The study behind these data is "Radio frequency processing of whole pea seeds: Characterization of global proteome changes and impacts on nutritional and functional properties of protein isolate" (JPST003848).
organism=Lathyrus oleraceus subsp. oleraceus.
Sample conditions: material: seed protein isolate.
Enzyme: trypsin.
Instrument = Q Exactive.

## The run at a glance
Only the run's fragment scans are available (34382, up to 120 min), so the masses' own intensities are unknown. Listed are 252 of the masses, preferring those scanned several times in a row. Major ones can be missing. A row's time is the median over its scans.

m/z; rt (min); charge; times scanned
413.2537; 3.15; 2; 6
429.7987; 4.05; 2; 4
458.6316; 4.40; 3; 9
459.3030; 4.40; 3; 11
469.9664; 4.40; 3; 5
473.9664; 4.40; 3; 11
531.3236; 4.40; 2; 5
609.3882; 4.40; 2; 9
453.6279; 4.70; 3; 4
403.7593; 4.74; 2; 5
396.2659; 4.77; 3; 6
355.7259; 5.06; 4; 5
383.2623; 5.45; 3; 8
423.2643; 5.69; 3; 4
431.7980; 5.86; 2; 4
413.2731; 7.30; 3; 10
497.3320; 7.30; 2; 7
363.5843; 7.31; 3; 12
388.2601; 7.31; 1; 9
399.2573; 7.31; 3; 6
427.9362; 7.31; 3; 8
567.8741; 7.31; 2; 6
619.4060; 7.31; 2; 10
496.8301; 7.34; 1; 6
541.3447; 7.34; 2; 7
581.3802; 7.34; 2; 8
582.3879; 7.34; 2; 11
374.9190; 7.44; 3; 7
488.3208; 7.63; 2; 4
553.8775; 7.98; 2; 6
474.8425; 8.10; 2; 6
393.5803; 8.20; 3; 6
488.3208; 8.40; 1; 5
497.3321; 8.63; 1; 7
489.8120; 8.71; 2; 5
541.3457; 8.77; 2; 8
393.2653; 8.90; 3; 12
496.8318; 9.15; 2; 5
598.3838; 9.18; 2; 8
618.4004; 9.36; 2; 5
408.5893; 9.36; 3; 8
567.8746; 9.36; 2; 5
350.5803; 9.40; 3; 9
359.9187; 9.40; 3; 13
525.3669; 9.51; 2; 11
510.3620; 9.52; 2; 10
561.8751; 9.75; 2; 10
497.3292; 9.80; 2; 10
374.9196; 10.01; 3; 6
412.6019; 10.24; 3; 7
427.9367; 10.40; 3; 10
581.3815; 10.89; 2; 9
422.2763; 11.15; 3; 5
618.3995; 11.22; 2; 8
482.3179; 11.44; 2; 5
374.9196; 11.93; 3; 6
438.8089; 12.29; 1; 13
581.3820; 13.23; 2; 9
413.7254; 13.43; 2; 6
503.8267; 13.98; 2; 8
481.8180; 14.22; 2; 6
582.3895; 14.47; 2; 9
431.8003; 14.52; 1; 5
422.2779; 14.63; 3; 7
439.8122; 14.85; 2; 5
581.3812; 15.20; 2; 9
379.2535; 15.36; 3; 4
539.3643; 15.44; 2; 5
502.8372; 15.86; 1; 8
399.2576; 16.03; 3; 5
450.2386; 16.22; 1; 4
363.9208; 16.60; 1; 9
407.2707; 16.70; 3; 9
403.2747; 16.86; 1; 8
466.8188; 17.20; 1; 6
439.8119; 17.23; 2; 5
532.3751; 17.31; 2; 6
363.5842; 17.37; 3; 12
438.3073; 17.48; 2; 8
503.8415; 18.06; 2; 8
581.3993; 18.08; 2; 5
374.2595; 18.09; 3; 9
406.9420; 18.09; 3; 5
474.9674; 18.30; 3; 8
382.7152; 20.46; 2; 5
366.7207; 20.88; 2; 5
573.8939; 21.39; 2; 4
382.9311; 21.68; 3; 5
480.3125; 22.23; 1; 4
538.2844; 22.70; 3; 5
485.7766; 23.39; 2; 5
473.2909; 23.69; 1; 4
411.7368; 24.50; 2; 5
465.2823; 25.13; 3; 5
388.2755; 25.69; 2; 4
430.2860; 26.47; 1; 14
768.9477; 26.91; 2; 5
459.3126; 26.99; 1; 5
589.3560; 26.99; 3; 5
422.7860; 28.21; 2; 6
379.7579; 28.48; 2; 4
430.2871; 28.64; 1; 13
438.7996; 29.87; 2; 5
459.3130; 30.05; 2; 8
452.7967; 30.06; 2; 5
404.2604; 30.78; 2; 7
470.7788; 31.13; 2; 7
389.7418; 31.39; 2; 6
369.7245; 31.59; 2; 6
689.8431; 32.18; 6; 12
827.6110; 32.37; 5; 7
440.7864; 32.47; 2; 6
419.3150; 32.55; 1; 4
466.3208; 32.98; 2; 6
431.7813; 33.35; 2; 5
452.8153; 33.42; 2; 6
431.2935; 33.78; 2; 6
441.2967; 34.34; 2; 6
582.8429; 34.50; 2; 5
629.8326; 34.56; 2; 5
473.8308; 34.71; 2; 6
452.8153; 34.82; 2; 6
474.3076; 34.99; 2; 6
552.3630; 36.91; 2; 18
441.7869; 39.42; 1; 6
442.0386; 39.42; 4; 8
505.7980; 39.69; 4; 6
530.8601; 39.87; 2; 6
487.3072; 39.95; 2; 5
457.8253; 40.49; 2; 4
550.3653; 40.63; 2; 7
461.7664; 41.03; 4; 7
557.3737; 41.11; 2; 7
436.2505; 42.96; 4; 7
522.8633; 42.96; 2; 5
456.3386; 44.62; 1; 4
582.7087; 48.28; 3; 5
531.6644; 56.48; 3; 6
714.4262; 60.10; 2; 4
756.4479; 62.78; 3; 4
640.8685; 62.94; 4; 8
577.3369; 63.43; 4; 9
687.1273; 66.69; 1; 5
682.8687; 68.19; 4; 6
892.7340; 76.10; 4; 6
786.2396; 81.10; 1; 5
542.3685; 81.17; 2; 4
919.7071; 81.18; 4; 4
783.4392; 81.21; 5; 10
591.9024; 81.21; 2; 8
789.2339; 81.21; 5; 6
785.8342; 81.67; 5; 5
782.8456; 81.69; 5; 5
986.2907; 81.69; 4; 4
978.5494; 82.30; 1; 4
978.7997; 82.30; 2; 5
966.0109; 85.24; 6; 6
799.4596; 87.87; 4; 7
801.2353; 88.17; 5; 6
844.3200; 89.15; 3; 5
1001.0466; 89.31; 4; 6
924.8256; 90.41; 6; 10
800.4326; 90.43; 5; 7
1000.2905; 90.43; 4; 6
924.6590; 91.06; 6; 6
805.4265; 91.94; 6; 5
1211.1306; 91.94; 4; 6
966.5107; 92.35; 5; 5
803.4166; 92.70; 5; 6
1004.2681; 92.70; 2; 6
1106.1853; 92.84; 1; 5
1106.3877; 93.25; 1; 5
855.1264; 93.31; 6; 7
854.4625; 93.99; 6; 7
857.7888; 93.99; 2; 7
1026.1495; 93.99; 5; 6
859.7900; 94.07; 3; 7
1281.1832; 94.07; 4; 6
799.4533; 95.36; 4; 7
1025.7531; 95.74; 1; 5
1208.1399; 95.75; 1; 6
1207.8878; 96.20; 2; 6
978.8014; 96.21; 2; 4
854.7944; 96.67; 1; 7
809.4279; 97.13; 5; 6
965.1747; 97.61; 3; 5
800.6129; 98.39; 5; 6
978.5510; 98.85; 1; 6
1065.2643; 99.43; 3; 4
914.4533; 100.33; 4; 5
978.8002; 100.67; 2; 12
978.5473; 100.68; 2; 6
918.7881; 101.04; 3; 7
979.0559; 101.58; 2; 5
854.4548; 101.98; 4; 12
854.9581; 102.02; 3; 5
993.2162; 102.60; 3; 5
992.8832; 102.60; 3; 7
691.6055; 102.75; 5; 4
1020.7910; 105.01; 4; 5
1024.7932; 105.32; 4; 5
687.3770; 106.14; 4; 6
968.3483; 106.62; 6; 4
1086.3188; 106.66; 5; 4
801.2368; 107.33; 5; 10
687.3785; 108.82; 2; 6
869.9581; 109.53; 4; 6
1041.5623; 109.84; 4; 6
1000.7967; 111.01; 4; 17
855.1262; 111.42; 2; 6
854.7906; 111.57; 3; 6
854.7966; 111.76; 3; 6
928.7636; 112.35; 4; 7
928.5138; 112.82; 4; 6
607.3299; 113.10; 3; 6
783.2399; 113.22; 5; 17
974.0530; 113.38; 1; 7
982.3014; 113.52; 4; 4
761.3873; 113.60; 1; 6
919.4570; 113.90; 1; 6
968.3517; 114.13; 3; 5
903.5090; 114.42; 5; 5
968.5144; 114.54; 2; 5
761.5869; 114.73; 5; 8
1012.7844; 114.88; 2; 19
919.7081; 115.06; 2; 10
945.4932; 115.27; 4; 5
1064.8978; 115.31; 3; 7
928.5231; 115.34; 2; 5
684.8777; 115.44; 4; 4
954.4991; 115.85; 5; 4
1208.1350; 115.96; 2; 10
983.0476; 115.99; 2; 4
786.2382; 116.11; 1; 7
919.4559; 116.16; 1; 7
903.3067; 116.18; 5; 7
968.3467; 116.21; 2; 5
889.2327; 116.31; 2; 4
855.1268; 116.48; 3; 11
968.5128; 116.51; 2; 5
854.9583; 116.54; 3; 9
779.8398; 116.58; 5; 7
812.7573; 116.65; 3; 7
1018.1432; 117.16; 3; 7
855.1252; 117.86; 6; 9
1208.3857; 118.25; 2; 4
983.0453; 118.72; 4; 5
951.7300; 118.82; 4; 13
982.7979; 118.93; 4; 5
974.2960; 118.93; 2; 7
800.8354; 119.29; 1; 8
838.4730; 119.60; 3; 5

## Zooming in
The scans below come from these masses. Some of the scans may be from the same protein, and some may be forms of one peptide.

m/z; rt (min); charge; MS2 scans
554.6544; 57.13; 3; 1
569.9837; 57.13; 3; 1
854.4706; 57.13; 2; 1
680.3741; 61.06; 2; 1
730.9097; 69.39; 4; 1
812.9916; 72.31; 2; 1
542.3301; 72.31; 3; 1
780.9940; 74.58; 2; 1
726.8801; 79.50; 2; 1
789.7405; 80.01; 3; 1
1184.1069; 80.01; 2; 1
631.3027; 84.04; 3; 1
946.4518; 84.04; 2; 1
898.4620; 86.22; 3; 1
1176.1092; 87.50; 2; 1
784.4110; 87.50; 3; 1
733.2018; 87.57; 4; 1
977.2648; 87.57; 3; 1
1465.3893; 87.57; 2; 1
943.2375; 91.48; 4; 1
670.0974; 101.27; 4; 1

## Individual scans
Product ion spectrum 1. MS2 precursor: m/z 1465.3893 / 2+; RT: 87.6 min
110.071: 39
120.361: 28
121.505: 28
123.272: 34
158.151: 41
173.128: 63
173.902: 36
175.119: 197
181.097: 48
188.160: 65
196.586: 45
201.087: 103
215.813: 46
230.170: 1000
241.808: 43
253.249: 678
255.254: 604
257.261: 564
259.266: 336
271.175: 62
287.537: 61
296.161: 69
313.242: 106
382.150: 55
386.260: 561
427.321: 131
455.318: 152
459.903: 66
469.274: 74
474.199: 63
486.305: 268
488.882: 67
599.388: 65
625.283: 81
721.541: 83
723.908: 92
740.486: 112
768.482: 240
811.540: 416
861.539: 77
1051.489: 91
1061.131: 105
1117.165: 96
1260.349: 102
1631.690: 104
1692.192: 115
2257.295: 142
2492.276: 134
Explained peaks: 175.119 is y1, 201.087 is b2, 230.170 is cleaved tag, 271.175 is y2-NH3, 296.161 is b3-H2O, 469.274 is y4-NH3, 486.305 is y4, 599.388 is y5, 740.486 is a5, 768.482 is b5, 811.540 is y7
Assignment: (ac)-ASLPK(tmt)PTPLLK(tmt)DELDIVIPTIR, probability 0.90

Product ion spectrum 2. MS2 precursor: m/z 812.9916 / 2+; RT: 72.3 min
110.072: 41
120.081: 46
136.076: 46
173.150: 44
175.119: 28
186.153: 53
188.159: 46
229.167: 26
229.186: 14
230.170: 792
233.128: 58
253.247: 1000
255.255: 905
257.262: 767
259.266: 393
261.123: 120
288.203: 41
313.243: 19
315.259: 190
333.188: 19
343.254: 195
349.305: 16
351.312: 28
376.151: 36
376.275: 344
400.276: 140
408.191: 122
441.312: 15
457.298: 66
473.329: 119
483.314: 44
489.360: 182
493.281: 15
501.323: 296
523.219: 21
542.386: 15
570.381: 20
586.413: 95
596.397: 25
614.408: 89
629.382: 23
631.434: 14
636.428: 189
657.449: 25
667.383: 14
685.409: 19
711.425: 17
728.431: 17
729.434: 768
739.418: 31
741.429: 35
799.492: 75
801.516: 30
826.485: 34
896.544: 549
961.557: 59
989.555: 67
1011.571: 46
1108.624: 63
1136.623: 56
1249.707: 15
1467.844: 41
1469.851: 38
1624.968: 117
Explained peaks: 120.081 is imm F, 136.076 is imm Y, 230.170 is cleaved tag, 315.259 is a1, 343.254 is b1, 376.151 is int DPY, 376.275 is y1, 400.276 is b2, 408.191 is int PYF, 473.329 is a3, 483.314 is b3-H2O, 489.360 is y2, 501.323 is b3, 523.219 is int DPYF, 586.413 is a4, 596.397 is b4-H2O, 614.408 is b4, 636.428 is y3, 711.425 is b5-H2O, 729.434 is b5, 799.492 is y4, 826.485 is b6, 896.544 is y5, 961.557 is a7, 989.555 is b7, 1011.571 is y6, 1108.624 is a8, 1136.623 is b8, 1249.707 is b9, 1624.968 is p
Assignment: (tmt)-LGTIDPYFIK(tmt), probability 0.99

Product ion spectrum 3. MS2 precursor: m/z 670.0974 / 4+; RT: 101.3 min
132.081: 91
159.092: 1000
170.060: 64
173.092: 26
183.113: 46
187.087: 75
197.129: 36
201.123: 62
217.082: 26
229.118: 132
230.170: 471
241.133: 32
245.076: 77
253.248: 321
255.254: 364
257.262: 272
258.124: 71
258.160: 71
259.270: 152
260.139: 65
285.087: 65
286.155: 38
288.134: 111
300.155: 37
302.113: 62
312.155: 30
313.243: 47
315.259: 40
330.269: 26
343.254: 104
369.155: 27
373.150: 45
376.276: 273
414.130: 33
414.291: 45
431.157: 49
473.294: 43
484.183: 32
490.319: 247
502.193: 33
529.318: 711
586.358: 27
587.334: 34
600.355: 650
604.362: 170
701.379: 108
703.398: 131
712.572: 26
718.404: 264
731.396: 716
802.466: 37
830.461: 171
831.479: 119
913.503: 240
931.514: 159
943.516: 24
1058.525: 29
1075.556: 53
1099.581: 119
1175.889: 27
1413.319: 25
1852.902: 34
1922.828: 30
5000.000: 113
Explained peaks: 159.092 is imm W, 183.113 is int VT-H2O, 201.123 is int VT, 217.082 is int DE-CO, 229.118 is int VE, 230.170 is cleaved tag, 245.076 is int DE, 258.124 is int AW, 258.160 is int WV-CO, 260.139 is int TW-CO, 286.155 is int WV, 288.134 is int TW, 300.155 is int VEA, 302.113 is int WD, 315.259 is a1, 343.254 is b1, 373.150 is int AWD, 376.276 is y1, 414.291 is b2, 431.157 is int WDE, 473.294 is y2-NH3, 490.319 is y2, 502.193 is int EAWD, 529.318 is b3, 587.334 is y3-NH3, 600.355 is b4, 604.362 is y3, 701.379 is y4-NH3, 703.398 is a5, 718.404 is y4, 731.396 is b5, 802.466 is a6, 830.461 is b6, 913.503 is b7-H2O, 931.514 is b7, 1058.525 is y7-NH3, 1075.556 is y7, 1099.581 is b8-H2O
Assignment: (tmt)-LADAMVTWVEAWDEINNNK(tmt), probability 0.99

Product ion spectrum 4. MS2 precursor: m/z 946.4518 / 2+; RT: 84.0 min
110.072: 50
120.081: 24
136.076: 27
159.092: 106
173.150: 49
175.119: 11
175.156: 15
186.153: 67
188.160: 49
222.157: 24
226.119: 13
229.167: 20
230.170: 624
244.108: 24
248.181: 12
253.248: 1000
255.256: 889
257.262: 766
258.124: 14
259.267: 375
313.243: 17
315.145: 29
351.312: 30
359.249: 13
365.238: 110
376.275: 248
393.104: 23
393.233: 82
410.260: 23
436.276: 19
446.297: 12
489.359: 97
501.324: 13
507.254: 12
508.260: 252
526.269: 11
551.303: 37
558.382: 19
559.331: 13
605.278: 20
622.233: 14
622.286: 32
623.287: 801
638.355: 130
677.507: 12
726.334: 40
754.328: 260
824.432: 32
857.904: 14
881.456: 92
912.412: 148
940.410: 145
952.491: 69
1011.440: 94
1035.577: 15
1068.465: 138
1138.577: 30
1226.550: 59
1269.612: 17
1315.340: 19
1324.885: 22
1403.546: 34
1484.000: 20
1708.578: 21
Explained peaks: 136.076 is imm Y, 159.092 is imm W, 230.170 is cleaved tag, 315.145 is int WAG, 359.249 is y1-NH3, 365.238 is a1, 376.275 is y1, 393.104 is int GWC[+45.9877], 393.233 is b1, 489.359 is y2, 508.260 is b2, 605.278 is b3-H2O, 623.287 is b3, 638.355 is y3, 726.334 is a4, 754.328 is b4, 824.432 is y4, 881.456 is y5, 912.412 is a5, 940.410 is b5, 952.491 is y6, 1011.440 is b6, 1068.465 is b7, 1138.577 is y7, 1269.612 is y8, 1403.546 is b9
Assignment: [+229.1629]-YDDMWAGWC[+45.9877]IK[+229.1629], probability 0.90

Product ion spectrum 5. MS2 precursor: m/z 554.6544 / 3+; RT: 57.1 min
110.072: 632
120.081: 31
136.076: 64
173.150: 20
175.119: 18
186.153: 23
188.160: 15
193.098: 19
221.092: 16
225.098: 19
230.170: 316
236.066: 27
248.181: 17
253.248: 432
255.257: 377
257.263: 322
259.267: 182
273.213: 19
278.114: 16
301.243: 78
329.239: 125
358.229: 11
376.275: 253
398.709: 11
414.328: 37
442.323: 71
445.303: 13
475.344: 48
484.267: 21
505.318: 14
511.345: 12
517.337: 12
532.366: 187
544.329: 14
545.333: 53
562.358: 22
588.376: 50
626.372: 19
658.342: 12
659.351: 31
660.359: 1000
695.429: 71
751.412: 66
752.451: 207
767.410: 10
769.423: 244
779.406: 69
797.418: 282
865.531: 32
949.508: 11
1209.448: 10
Explained peaks: 110.072 is imm H, 136.076 is imm Y, 193.098 is int GY-CO, 221.092 is int GY, 230.170 is cleaved tag, 278.114 is int GYG, 301.243 is a1, 329.239 is b1, 376.275 is y1, 414.328 is a2, 442.323 is b2, 475.344 is y2, 484.267 is b7++, 517.337 is a3, 532.366 is y3, 545.333 is b3, 660.359 is b4, 695.429 is y4, 752.451 is y5, 769.423 is a5, 779.406 is b5-H2O, 797.418 is b5, 865.531 is y6, 949.508 is b7-H2O
Assignment: [+229.1629]-VICDHLGYGVK[+229.1629], probability 0.90

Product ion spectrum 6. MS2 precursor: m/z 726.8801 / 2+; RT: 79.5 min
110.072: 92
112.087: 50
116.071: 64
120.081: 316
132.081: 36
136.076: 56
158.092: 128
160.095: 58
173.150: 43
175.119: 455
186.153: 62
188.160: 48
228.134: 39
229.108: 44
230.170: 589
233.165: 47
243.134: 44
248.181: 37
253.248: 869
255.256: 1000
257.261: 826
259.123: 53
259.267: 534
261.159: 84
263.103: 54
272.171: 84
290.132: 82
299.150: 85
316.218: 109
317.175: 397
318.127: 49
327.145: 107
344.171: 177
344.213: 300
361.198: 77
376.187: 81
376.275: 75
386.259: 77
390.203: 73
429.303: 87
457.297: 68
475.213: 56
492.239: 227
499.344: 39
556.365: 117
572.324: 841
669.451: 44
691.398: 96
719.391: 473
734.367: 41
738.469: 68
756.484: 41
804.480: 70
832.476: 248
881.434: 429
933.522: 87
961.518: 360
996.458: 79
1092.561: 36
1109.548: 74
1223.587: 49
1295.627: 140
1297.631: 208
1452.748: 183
Explained peaks: 112.087 is imm R-NH3, 120.081 is imm F, 158.092 is y1-NH3, 175.119 is y1, 230.170 is cleaved tag, 316.218 is a1, 344.171 is y2-NH3, 344.213 is b1, 361.198 is y2, 376.187 is int LDF, 390.203 is int FLE, 429.303 is a2, 457.297 is b2, 475.213 is y3-NH3, 492.239 is y3, 572.324 is b3, 691.398 is a4, 719.391 is b4, 734.367 is y5, 804.480 is a5, 832.476 is b5, 881.434 is y6, 933.522 is a6, 961.518 is b6, 996.458 is y7, 1092.561 is b7, 1109.548 is y8, 1452.748 is p
Assignment: (tmt)-NLDFLEMWR, probability 0.99

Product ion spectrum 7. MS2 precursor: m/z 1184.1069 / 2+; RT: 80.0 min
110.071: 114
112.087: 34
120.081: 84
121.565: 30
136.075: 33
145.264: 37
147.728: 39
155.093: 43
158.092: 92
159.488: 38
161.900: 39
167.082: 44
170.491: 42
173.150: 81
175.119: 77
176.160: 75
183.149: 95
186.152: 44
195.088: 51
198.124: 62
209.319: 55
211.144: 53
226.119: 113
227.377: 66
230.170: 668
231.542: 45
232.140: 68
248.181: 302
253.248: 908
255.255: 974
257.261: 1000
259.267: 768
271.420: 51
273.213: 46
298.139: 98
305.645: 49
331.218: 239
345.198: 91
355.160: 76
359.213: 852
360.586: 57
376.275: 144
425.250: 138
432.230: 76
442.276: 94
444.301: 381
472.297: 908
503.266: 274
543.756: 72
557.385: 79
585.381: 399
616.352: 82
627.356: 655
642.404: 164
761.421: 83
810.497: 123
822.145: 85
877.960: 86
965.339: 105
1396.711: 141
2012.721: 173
Explained peaks: 112.087 is imm R-NH3, 120.081 is imm F, 136.075 is imm Y, 158.092 is y1-NH3, 175.119 is y1, 226.119 is int GPA, 230.170 is cleaved tag, 232.140 is y2, 331.218 is a1, 359.213 is b1, 425.250 is y4-NH3, 442.276 is y4, 444.301 is a2, 472.297 is b2, 557.385 is a3, 585.381 is b3, 627.356 is y6, 642.404 is b4, 810.497 is b6
Assignment: (tmt)-ELIGPAM(ox)YFGLMGDGQPIGR, probability 0.60; else (tmt)-ELIGPAMYFGLM(ox)GDGQPIGR, probability 0.25

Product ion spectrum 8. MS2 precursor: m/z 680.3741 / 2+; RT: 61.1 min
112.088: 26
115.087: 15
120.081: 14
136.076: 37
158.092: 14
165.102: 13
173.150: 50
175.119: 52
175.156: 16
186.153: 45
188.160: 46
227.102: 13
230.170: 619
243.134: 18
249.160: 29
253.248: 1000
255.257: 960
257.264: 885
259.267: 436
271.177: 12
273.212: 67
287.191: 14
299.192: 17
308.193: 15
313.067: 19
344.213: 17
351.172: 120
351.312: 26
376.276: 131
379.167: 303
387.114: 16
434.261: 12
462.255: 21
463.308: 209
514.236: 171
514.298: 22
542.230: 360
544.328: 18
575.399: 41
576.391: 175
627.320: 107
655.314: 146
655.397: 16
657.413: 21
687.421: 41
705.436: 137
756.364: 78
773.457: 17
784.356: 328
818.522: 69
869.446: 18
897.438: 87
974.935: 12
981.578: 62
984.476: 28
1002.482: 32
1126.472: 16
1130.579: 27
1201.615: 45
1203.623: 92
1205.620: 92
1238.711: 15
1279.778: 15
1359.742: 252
Explained peaks: 136.076 is imm Y, 230.170 is cleaved tag, 344.213 is y4-H2O++, 351.172 is a1, 376.276 is y1, 379.167 is b1, 463.308 is y2, 514.236 is a2, 542.230 is b2, 576.391 is y3, 627.320 is a3, 655.314 is b3, 687.421 is y4-H2O, 705.436 is y4, 756.364 is a4, 784.356 is b4, 818.522 is y5, 869.446 is a5, 897.438 is b5, 981.578 is y6, 984.476 is b6, 1359.742 is p
Assignment: [+229.1629]-C[+45.9877]YIELSK[+229.1629], probability 0.85

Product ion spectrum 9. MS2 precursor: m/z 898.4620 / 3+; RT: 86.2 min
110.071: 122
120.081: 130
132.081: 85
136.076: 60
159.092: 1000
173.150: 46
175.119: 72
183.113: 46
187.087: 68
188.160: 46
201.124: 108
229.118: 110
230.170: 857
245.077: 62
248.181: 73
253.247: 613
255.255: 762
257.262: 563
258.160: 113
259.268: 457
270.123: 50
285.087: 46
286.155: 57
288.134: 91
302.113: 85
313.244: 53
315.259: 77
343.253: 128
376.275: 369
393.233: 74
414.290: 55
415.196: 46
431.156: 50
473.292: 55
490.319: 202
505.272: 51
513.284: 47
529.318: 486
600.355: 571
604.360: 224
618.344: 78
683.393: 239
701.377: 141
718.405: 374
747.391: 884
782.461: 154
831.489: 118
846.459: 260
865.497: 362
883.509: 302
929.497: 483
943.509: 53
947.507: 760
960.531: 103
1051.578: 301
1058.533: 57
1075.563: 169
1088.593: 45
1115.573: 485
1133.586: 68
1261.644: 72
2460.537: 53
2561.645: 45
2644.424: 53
Against scan 3, this peptide measures about 16.00 Da heavier. Recurring here: scan 3's b2, b3, b4, y1, y2, y3, y4 and y7. Moved by the same mass: scan 3's b5 to 747.391, b6 to 846.459, b7 to 947.507.
Explained peaks: 159.092 is imm W, 183.113 is int VT-H2O, 201.124 is int VT, 229.118 is int VE, 230.170 is cleaved tag, 245.077 is int DE, 258.160 is int WV-CO, 270.123 is int TW-H2O, 286.155 is int WV, 288.134 is int TW, 302.113 is int WD, 315.259 is a1, 343.253 is b1, 376.275 is y1, 414.290 is b2, 415.196 is int WVE, 431.156 is int WDE, 473.292 is y2-NH3, 490.319 is y2, 529.318 is b3, 600.355 is b4, 604.360 is y3, 683.393 is b5-CH4SO, 701.377 is y4-NH3, 718.405 is y4, 747.391 is b5, 782.461 is b6-CH4SO, 831.489 is y5, 846.459 is b6, 883.509 is b7-CH4SO, 929.497 is b7-H2O, 943.509 is y6-NH3, 947.507 is b7, 960.531 is y6, 1058.533 is y7-NH3, 1075.563 is y7, 1115.573 is b8-H2O, 1133.586 is b8, 1261.644 is y8
Assignment: (tmt)-LADAM(ox)VTWVEAWDEINNNK(tmt), probability 0.99

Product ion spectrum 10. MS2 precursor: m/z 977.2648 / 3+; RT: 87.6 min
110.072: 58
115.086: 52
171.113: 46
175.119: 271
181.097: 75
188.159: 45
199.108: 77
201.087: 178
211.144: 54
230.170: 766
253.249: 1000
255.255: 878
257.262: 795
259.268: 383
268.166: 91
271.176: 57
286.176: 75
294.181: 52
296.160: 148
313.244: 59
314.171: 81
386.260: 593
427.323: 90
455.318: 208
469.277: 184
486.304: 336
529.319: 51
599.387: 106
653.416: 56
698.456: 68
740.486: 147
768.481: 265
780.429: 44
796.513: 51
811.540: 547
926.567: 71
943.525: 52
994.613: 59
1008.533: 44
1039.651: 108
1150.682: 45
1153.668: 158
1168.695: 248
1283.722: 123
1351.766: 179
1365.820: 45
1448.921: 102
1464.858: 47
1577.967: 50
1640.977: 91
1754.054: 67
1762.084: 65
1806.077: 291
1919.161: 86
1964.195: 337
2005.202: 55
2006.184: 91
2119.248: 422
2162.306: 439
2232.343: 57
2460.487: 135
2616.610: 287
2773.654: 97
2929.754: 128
The same neutral mass as scan 1, in a different charge state and at about the same time. The peaks in common include that scan's b2, b5, y1, y4, y5 and y7.
Explained peaks: 175.119 is y1, 201.087 is b2, 230.170 is cleaved tag, 271.176 is y2-NH3, 286.176 is a3, 296.160 is b3-H2O, 314.171 is b3, 469.277 is y4-NH3, 486.304 is y4, 599.387 is y5, 653.416 is int PK(tmt)PT, 698.456 is y6, 740.486 is a5, 768.481 is b5, 796.513 is int PLLK(tmt)D, 811.540 is y7, 926.567 is y8, 1039.651 is y9, 1150.682 is y10-H2O, 1168.695 is y10, 1283.722 is y11, 1640.977 is y12, 1754.054 is y13, 1762.084 is b12, 1964.195 is y15, 2119.248 is b15, 2162.306 is y17, 2232.343 is b16, 2616.610 is y19
Assignment: (ac)-ASLPK(tmt)PTPLLK(tmt)DELDIVIPTIR, probability 0.99

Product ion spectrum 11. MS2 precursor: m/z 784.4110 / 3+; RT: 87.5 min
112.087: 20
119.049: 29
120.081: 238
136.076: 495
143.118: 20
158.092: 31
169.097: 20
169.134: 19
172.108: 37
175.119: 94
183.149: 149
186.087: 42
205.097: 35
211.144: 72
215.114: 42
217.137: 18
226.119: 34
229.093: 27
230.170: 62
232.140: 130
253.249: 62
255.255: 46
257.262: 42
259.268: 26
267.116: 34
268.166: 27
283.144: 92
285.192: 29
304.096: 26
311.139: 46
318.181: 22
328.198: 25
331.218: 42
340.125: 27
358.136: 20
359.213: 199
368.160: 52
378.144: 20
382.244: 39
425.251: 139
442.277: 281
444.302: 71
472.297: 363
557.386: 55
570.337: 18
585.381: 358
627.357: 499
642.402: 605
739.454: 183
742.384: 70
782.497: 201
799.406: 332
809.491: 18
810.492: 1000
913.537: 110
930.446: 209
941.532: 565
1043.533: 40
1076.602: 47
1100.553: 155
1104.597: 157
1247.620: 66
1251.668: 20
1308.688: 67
Explained peaks: 112.087 is imm R-NH3, 120.081 is imm F, 136.076 is imm Y, 158.092 is y1-NH3, 169.097 is int PA, 175.119 is y1, 183.149 is int PI-CO, 186.087 is int GQ, 205.097 is int FG, 211.144 is int PI, 215.114 is y2-NH3, 226.119 is int QP, 230.170 is cleaved tag, 232.140 is y2, 268.166 is int IGP, 283.144 is int YF-CO, 304.096 is int MGD, 311.139 is int YF, 318.181 is int FGL, 328.198 is y3-NH3, 331.218 is a1, 358.136 is int GDGQ, 359.213 is b1, 368.160 is int YFG, 425.251 is y4-NH3, 442.277 is y4, 444.302 is a2, 472.297 is b2, 557.386 is a3, 570.337 is y5, 585.381 is b3, 627.357 is y6, 642.402 is b4, 739.454 is b5, 742.384 is y7, 782.497 is a6, 799.406 is y8, 810.492 is b6, 913.537 is a7, 930.446 is y9, 941.532 is b7, 1043.533 is y10, 1076.602 is a8, 1100.553 is y11, 1104.597 is b8, 1247.620 is y12, 1251.668 is b9, 1308.688 is b10
Assignment: (tmt)-ELIGPAMYFGLMGDGQPIGR, probability 0.99

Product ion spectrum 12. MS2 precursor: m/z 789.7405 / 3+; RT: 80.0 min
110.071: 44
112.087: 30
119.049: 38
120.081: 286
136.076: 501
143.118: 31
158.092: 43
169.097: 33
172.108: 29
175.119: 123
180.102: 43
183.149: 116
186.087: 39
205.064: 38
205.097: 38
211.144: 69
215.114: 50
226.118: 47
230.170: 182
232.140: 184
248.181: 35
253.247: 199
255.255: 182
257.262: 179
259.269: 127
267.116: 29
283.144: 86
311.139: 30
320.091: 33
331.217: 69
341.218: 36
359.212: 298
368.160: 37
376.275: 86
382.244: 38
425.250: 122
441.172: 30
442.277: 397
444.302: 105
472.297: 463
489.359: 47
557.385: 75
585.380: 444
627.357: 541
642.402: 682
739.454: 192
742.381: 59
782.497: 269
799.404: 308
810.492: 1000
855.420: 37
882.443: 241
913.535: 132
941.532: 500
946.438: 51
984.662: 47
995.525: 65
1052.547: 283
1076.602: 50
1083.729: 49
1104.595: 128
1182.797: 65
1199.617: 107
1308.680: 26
Relative to scan 11, the neutral mass is about 15.99 Da heavier. Shared peaks include that scan's b8, b10, y1, y2, y4, y6, y7 and y8. Shifted by that mass: that scan's y9 to 946.438.
Explained peaks: 112.087 is imm R-NH3, 120.081 is imm F, 136.076 is imm Y, 158.092 is y1-NH3, 169.097 is int PA, 175.119 is y1, 183.149 is int PI-CO, 186.087 is int GQ, 205.064 is int M(ox)G, 205.097 is int FG, 211.144 is int PI, 215.114 is y2-NH3, 226.118 is int QP, 230.170 is cleaved tag, 232.140 is y2, 283.144 is int YF-CO, 311.139 is int YF, 320.091 is int M(ox)GD, 331.217 is a1, 359.212 is b1, 368.160 is int YFG, 425.250 is y4-NH3, 442.277 is y4, 444.302 is a2, 472.297 is b2, 557.385 is a3, 585.380 is b3, 627.357 is y6, 642.402 is b4, 739.454 is b5, 742.381 is y7, 782.497 is a6, 799.404 is y8, 810.492 is b6, 882.443 is y9-CH4SO, 913.535 is a7, 941.532 is b7, 946.438 is y9, 995.525 is y10-CH4SO, 1052.547 is y11-CH4SO, 1076.602 is a8, 1104.595 is b8, 1199.617 is y12-CH4SO, 1308.680 is b10
Assignment: (tmt)-ELIGPAMYFGLM(ox)GDGQPIGR, probability 0.99

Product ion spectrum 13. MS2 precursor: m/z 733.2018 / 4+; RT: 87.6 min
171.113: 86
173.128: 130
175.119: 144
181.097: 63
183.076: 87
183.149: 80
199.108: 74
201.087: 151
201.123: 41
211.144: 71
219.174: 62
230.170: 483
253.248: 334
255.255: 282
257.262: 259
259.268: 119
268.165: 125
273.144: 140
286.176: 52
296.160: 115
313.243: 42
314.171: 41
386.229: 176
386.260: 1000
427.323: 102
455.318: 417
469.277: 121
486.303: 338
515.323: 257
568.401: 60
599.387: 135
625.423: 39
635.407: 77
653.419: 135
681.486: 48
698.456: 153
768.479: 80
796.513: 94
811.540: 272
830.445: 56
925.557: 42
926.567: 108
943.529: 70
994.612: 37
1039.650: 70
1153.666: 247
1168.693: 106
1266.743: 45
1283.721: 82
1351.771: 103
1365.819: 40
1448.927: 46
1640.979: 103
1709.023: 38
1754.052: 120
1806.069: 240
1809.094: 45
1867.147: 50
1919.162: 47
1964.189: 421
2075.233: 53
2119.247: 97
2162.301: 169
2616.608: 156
The same neutral mass as scan 10, in a different charge state and at about the same time. The peaks in common include scan 10's y9, y10, y11, y12, y13, y15, y17 and y19.
Explained peaks: 175.119 is y1, 183.076 is b2-H2O, 201.087 is b2, 230.170 is cleaved tag, 286.176 is a3, 296.160 is b3-H2O, 314.171 is b3, 469.277 is y4-NH3, 486.303 is y4, 568.401 is int LPK(tmt), 599.387 is y5, 653.419 is int PK(tmt)PT, 681.486 is int PLLK(tmt), 698.456 is y6, 768.479 is b5, 796.513 is int PLLK(tmt)D, 811.540 is y7, 925.557 is y14-NH3++, 926.567 is y8, 1039.650 is y9, 1168.693 is y10, 1283.721 is y11, 1640.979 is y12, 1754.052 is y13, 1867.147 is y14, 1964.189 is y15, 2119.247 is b15, 2162.301 is y17, 2616.608 is y19
Assignment: (ac)-ASLPK(tmt)PTPLLK(tmt)DELDIVIPTIR, probability 0.99

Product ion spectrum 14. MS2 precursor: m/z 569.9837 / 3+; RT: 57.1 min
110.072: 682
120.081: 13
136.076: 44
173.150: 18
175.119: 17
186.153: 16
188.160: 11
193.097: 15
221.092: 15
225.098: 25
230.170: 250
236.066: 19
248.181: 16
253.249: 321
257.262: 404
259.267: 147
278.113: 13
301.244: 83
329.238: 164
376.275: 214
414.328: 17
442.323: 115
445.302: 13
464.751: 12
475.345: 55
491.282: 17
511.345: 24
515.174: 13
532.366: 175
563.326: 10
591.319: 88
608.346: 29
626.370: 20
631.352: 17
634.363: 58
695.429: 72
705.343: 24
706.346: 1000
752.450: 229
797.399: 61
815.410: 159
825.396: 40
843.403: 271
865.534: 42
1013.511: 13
Relative to scan 5, this peptide measures about 45.99 Da heavier. Recurring here: that scan's b1, b2, y1, y2, y3, y4, y5 and y6. Moved by the same mass: scan 5's b3 to 591.319, b4 to 706.346, b5 to 843.403.
Explained peaks: 110.072 is imm H, 136.076 is imm Y, 193.097 is int GY-CO, 221.092 is int GY, 230.170 is cleaved tag, 278.113 is int GYG, 301.244 is a1, 329.238 is b1, 376.275 is y1, 414.328 is a2, 442.323 is b2, 475.345 is y2, 515.174 is int IC[+45.9877]DH, 532.366 is y3, 563.326 is a3, 591.319 is b3, 695.429 is y4, 706.346 is b4, 752.450 is y5, 815.410 is a5, 825.396 is b5-H2O, 843.403 is b5, 865.534 is y6, 1013.511 is b7
Assignment: [+229.1629]-VIC[+45.9877]DHLGYGVK[+229.1629], probability 0.90

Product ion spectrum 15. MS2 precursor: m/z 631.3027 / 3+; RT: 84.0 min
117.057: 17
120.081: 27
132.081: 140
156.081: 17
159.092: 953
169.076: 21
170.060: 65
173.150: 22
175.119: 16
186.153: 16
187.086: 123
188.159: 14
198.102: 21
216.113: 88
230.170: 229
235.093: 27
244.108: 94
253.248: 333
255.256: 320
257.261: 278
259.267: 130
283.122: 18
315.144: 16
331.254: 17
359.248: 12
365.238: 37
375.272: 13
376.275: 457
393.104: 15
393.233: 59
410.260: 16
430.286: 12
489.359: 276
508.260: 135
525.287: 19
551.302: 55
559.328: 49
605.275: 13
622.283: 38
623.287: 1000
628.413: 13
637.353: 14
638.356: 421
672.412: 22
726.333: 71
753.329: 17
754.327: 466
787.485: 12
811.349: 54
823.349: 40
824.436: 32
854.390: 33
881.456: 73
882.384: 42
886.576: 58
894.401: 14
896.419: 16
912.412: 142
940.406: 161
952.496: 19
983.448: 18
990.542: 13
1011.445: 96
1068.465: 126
The same neutral mass as scan 4, in a different charge state and at about the same time. Shared peaks include scan 4's b6, b7, y1, y2, y3, y4, y5 and y6.
Explained peaks: 159.092 is imm W, 216.113 is int GW-CO, 230.170 is cleaved tag, 244.108 is int GW, 315.144 is int WAG, 359.248 is y1-NH3, 365.238 is a1, 376.275 is y1, 393.104 is int GWC[+45.9877], 393.233 is b1, 489.359 is y2, 508.260 is b2, 605.275 is b3-H2O, 623.287 is b3, 638.356 is y3, 726.333 is a4, 754.327 is b4, 824.436 is y4, 881.456 is y5, 912.412 is a5, 940.406 is b5, 952.496 is y6, 983.448 is a6, 1011.445 is b6, 1068.465 is b7
Assignment: [+229.1629]-YDDMWAGWC[+45.9877]IK[+229.1629], probability 0.90

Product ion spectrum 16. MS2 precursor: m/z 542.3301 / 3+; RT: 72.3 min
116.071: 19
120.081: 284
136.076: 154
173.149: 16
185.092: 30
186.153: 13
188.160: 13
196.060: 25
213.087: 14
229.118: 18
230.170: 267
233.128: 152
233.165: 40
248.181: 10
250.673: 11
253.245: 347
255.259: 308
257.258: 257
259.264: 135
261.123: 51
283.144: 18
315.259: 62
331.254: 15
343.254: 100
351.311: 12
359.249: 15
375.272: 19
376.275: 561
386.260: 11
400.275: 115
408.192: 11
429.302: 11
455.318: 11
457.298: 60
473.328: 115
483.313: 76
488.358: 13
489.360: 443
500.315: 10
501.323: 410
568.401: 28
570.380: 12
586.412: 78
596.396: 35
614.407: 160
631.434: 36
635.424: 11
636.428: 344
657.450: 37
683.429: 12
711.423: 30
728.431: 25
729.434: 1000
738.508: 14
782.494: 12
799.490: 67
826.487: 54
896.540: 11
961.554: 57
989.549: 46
The same neutral mass as scan 2, in a different charge state and at about the same time. The peaks in common include that scan's b5, b6, b7, y1, y2, y3, y4 and y5.
Explained peaks: 120.081 is imm F, 136.076 is imm Y, 185.092 is int DP-CO, 213.087 is int DP, 229.118 is int ID, 230.170 is cleaved tag, 233.128 is int PY-CO, 261.123 is int PY, 315.259 is a1, 343.254 is b1, 359.249 is y1-NH3, 376.275 is y1, 400.275 is b2, 408.192 is int PYF, 473.328 is a3, 483.313 is b3-H2O, 489.360 is y2, 501.323 is b3, 586.412 is a4, 596.396 is b4-H2O, 614.407 is b4, 636.428 is y3, 711.423 is b5-H2O, 729.434 is b5, 799.490 is y4, 826.487 is b6, 896.540 is y5, 961.554 is a7, 989.549 is b7
Assignment: (tmt)-LGTIDPYFIK(tmt), probability 0.99

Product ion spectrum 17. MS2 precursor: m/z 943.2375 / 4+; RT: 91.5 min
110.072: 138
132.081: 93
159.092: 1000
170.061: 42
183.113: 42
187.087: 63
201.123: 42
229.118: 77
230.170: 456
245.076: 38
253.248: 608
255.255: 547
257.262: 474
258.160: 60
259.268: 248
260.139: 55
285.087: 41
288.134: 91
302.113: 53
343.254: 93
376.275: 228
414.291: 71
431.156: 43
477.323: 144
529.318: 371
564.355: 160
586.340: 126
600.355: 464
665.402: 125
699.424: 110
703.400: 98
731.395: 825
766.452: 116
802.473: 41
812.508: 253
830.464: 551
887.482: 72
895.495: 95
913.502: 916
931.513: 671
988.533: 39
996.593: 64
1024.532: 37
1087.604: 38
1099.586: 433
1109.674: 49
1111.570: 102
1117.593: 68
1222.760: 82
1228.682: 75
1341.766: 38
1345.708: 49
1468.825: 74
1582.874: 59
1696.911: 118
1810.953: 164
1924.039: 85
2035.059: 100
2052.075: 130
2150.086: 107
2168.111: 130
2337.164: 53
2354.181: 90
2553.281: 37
Relative to scan 3, this peptide measures about 1092.56 Da heavier. Shared peaks include that scan's b1, b2, b3, b4, b5, b6, b7 and y1. Shifted by that mass: that scan's y2 to 1582.874 (y10 here), y3 to 1696.911 (y11 here), y4 to 1810.953 (y12 here), y7 to 2168.111 (y15 here).
Explained peaks: 159.092 is imm W, 183.113 is int VT-H2O, 201.123 is int VT, 229.118 is int VE, 230.170 is cleaved tag, 245.076 is int DE, 260.139 is int TW-CO, 288.134 is int TW, 302.113 is int WD, 343.254 is b1, 376.275 is y1, 414.291 is b2, 431.156 is int WDE, 477.323 is y2, 529.318 is b3, 564.355 is y3, 600.355 is b4, 665.402 is y4, 703.400 is a5, 731.395 is b5, 766.452 is y5, 802.473 is a6, 830.464 is b6, 895.495 is y6, 913.502 is b7-H2O, 931.513 is b7, 1024.532 is y7, 1099.586 is b8-H2O, 1111.570 is y8, 1117.593 is b8, 1345.708 is b10, 1468.825 is y9, 1582.874 is y10, 1696.911 is y11, 1810.953 is y12, 1924.039 is y13, 2035.059 is y14-H2O, 2150.086 is y15-H2O, 2168.111 is y15, 2337.164 is y16-NH3, 2354.181 is y16
Assignment: (tmt)-LADAMVTWVEAWDEINNNK(tmt)SEETTSTK(tmt), probability 0.99
Likely co-fragmented peptide: (tmt)-LQDILPSIIHQLGPDNLENLK(tmt), charge 3, m/z 943.55; its peaks: 586.340 is b3, 699.424 is b4, 812.508 is b5, 996.593 is b7, 1109.674 is b8, 1222.760 is b9, 1341.766 is y10

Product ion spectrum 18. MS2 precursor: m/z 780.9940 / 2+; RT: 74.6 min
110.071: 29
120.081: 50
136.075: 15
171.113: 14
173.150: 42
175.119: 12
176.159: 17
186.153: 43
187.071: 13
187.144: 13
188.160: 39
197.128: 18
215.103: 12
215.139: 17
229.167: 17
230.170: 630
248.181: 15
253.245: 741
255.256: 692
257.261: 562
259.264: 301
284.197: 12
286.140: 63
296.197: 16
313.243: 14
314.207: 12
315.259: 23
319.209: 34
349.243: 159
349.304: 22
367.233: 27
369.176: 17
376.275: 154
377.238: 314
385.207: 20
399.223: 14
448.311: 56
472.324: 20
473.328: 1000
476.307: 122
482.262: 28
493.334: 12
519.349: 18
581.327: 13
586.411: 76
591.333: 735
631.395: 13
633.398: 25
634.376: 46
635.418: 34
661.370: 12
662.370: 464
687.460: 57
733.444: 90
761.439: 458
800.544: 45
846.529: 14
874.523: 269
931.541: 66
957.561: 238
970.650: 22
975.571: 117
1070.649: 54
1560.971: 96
Explained peaks: 120.081 is imm F, 171.113 is int AV, 187.071 is int DA, 187.144 is int LT-CO, 197.128 is int LT-H2O, 215.103 is int VD, 215.139 is int LT, 230.170 is cleaved tag, 284.197 is int AVL, 286.140 is int VDA, 296.197 is int VLT-H2O, 314.207 is int VLT, 349.243 is a1, 376.275 is y1, 377.238 is b1, 385.207 is int VDAV, 399.223 is int DAVL, 448.311 is a2, 473.328 is y2, 476.307 is b2, 586.411 is y3, 591.333 is b3, 634.376 is a4, 662.370 is b4, 687.460 is y4, 733.444 is a5, 761.439 is b5, 800.544 is y5, 846.529 is a6, 874.523 is b6, 957.561 is b7-H2O, 970.650 is y7, 975.571 is b7, 1070.649 is b8-H2O, 1560.971 is p
Assignment: (tmt)-FVDAVLTIPK(tmt), probability 0.99

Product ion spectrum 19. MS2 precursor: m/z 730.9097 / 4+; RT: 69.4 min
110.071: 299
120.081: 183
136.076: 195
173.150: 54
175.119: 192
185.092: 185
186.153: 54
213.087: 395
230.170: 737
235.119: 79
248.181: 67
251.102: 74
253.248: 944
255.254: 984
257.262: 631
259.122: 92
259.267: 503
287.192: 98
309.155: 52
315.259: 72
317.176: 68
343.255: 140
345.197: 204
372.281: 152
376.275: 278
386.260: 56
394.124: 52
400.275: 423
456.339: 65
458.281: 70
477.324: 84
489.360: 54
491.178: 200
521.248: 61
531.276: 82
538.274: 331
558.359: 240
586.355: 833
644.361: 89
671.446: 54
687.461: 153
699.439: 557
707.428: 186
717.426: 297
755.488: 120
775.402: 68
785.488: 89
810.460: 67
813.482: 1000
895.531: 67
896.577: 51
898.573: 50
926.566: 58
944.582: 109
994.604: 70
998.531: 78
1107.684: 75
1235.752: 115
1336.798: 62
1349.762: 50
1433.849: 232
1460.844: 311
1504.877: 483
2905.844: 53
Explained peaks: 110.071 is imm H, 136.076 is imm Y, 175.119 is y1, 185.092 is int PD-CO, 213.087 is int PD, 230.170 is cleaved tag, 235.119 is int PH, 287.192 is b1, 372.281 is a2, 394.124 is int DYD, 400.275 is b2, 491.178 is int PDYD, 521.248 is y4-NH3, 538.274 is y4, 558.359 is a3, 586.355 is b3, 671.446 is a4, 699.439 is b4, 717.426 is y10++, 785.488 is a5, 810.460 is y12++, 813.482 is b5, 895.531 is y5, 896.577 is int PTQLVK(tmt), 898.573 is a6, 926.566 is b6, 994.604 is y6, 1107.684 is y7, 1235.752 is y8, 1336.798 is y9, 1433.849 is y10, 1504.877 is y11
Assignment: (tmt)-GLWLNIPDYDAPTQLVK(tmt)PHER, probability 0.99

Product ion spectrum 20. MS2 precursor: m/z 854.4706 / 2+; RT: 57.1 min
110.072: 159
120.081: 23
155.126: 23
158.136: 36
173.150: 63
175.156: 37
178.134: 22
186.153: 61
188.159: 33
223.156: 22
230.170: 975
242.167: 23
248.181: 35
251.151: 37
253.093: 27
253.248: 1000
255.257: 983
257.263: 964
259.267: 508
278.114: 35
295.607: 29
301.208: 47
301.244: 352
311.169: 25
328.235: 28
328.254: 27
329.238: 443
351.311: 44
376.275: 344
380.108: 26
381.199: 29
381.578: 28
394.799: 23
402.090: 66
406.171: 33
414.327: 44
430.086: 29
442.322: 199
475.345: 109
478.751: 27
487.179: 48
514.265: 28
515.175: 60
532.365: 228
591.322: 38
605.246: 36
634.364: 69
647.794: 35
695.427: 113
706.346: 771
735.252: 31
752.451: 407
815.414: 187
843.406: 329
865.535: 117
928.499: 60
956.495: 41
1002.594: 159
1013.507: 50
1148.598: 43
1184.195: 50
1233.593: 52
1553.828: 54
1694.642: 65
Same neutral mass as scan 14, at another charge and at about the same time. Recurring here: that scan's b5, b7, y1, y2, y3, y4, y5 and y6.
Explained peaks: 110.072 is imm H, 230.170 is cleaved tag, 278.114 is int GYG, 301.244 is a1, 329.238 is b1, 376.275 is y1, 402.090 is int C[+45.9877]DH, 414.327 is a2, 442.322 is b2, 475.345 is y2, 478.751 is b6++, 515.175 is int IC[+45.9877]DH, 532.365 is y3, 591.322 is b3, 695.427 is y4, 706.346 is b4, 752.451 is y5, 815.414 is a5, 843.406 is b5, 865.535 is y6, 928.499 is a6, 956.495 is b6, 1002.594 is y7, 1013.507 is b7, 1233.593 is b9
Assignment: [+229.1629]-VIC[+45.9877]DHLGYGVK[+229.1629], probability 0.90

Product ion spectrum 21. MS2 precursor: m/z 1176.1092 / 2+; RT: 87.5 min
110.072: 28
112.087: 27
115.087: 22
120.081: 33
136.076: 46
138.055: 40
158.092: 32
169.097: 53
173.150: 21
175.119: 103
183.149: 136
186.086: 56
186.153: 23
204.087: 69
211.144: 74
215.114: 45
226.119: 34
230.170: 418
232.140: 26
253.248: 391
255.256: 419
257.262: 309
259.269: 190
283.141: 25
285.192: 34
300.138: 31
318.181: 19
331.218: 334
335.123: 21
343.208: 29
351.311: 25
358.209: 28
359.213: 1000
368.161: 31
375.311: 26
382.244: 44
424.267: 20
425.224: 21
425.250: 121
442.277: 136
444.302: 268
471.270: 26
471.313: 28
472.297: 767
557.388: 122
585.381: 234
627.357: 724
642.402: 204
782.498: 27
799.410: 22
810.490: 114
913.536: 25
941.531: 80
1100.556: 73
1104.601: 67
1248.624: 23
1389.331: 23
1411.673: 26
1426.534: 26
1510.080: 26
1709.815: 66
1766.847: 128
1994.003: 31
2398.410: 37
Same neutral mass as scan 11, at another charge and at about the same time. The peaks in common include scan 11's b7, b8, y1, y2, y4, y6, y8 and y11.
Explained peaks: 112.087 is imm R-NH3, 120.081 is imm F, 136.076 is imm Y, 158.092 is y1-NH3, 169.097 is int PA, 175.119 is y1, 183.149 is int PI-CO, 186.086 is int GQ, 211.144 is int PI, 215.114 is y2-NH3, 226.119 is int QP, 230.170 is cleaved tag, 232.140 is y2, 283.141 is int GQP, 300.138 is int PAM, 318.181 is int FGL, 331.218 is a1, 359.213 is b1, 368.161 is int YFG, 424.267 is y4-H2O, 425.250 is y4-NH3, 442.277 is y4, 444.302 is a2, 472.297 is b2, 557.388 is a3, 585.381 is b3, 627.357 is y6, 642.402 is b4, 782.498 is a6, 799.410 is y8, 810.490 is b6, 913.536 is a7, 941.531 is b7, 1100.556 is y11, 1104.601 is b8, 1709.815 is y16, 1766.847 is y17
Assignment: (tmt)-ELIGPAMYFGLMGDGQPIGR, probability 0.99

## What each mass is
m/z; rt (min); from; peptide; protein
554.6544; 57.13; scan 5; [+229.1629]-VICDHLGYGVK[+229.1629]; UPTG
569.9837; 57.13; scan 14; [+229.1629]-VIC[+45.9877]DHLGYGVK[+229.1629]; UPTG
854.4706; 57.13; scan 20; [+229.1629]-VIC[+45.9877]DHLGYGVK[+229.1629]; UPTG
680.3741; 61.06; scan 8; [+229.1629]-C[+45.9877]YIELSK[+229.1629]; UPTG
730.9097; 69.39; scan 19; (tmt)-GLWLNIPDYDAPTQLVK(tmt)PHER; UPTG
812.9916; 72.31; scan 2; (tmt)-LGTIDPYFIK(tmt); UPTG
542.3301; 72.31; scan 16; (tmt)-LGTIDPYFIK(tmt); UPTG
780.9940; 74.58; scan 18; (tmt)-FVDAVLTIPK(tmt); UPTG
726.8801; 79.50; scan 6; (tmt)-NLDFLEMWR; UPTG
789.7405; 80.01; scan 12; (tmt)-ELIGPAMYFGLM(ox)GDGQPIGR; UPTG
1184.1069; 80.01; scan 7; (tmt)-ELIGPAM(ox)YFGLMGDGQPIGR (site uncertain); UPTG
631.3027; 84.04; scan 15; [+229.1629]-YDDMWAGWC[+45.9877]IK[+229.1629]; UPTG
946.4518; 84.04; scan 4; [+229.1629]-YDDMWAGWC[+45.9877]IK[+229.1629]; UPTG
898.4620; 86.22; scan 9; (tmt)-LADAM(ox)VTWVEAWDEINNNK(tmt); UPTG
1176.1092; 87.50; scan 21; (tmt)-ELIGPAMYFGLMGDGQPIGR; UPTG
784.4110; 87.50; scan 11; (tmt)-ELIGPAMYFGLMGDGQPIGR; UPTG
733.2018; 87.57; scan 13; (ac)-ASLPK(tmt)PTPLLK(tmt)DELDIVIPTIR; UPTG
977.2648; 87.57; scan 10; (ac)-ASLPK(tmt)PTPLLK(tmt)DELDIVIPTIR; UPTG
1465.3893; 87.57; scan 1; (ac)-ASLPK(tmt)PTPLLK(tmt)DELDIVIPTIR; UPTG
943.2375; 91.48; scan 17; (tmt)-LADAMVTWVEAWDEINNNK(tmt)SEETTSTK(tmt); UPTG
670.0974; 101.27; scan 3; (tmt)-LADAMVTWVEAWDEINNNK(tmt); UPTG

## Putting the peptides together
- Scans 1, 2, 3, 4, 5, 6, 7, 8, 9, 10, 11, 12, 13, 14, 15, 16, 17, 18, 19, 20 and 21: 11 peptides of Probable UDP-arabinopyranose mutase 1 (UPTG, O04300). These scans cover residues 2-32, 168-188, 192-201, 217-258, 308-314 and 320-356 of its 364 residues.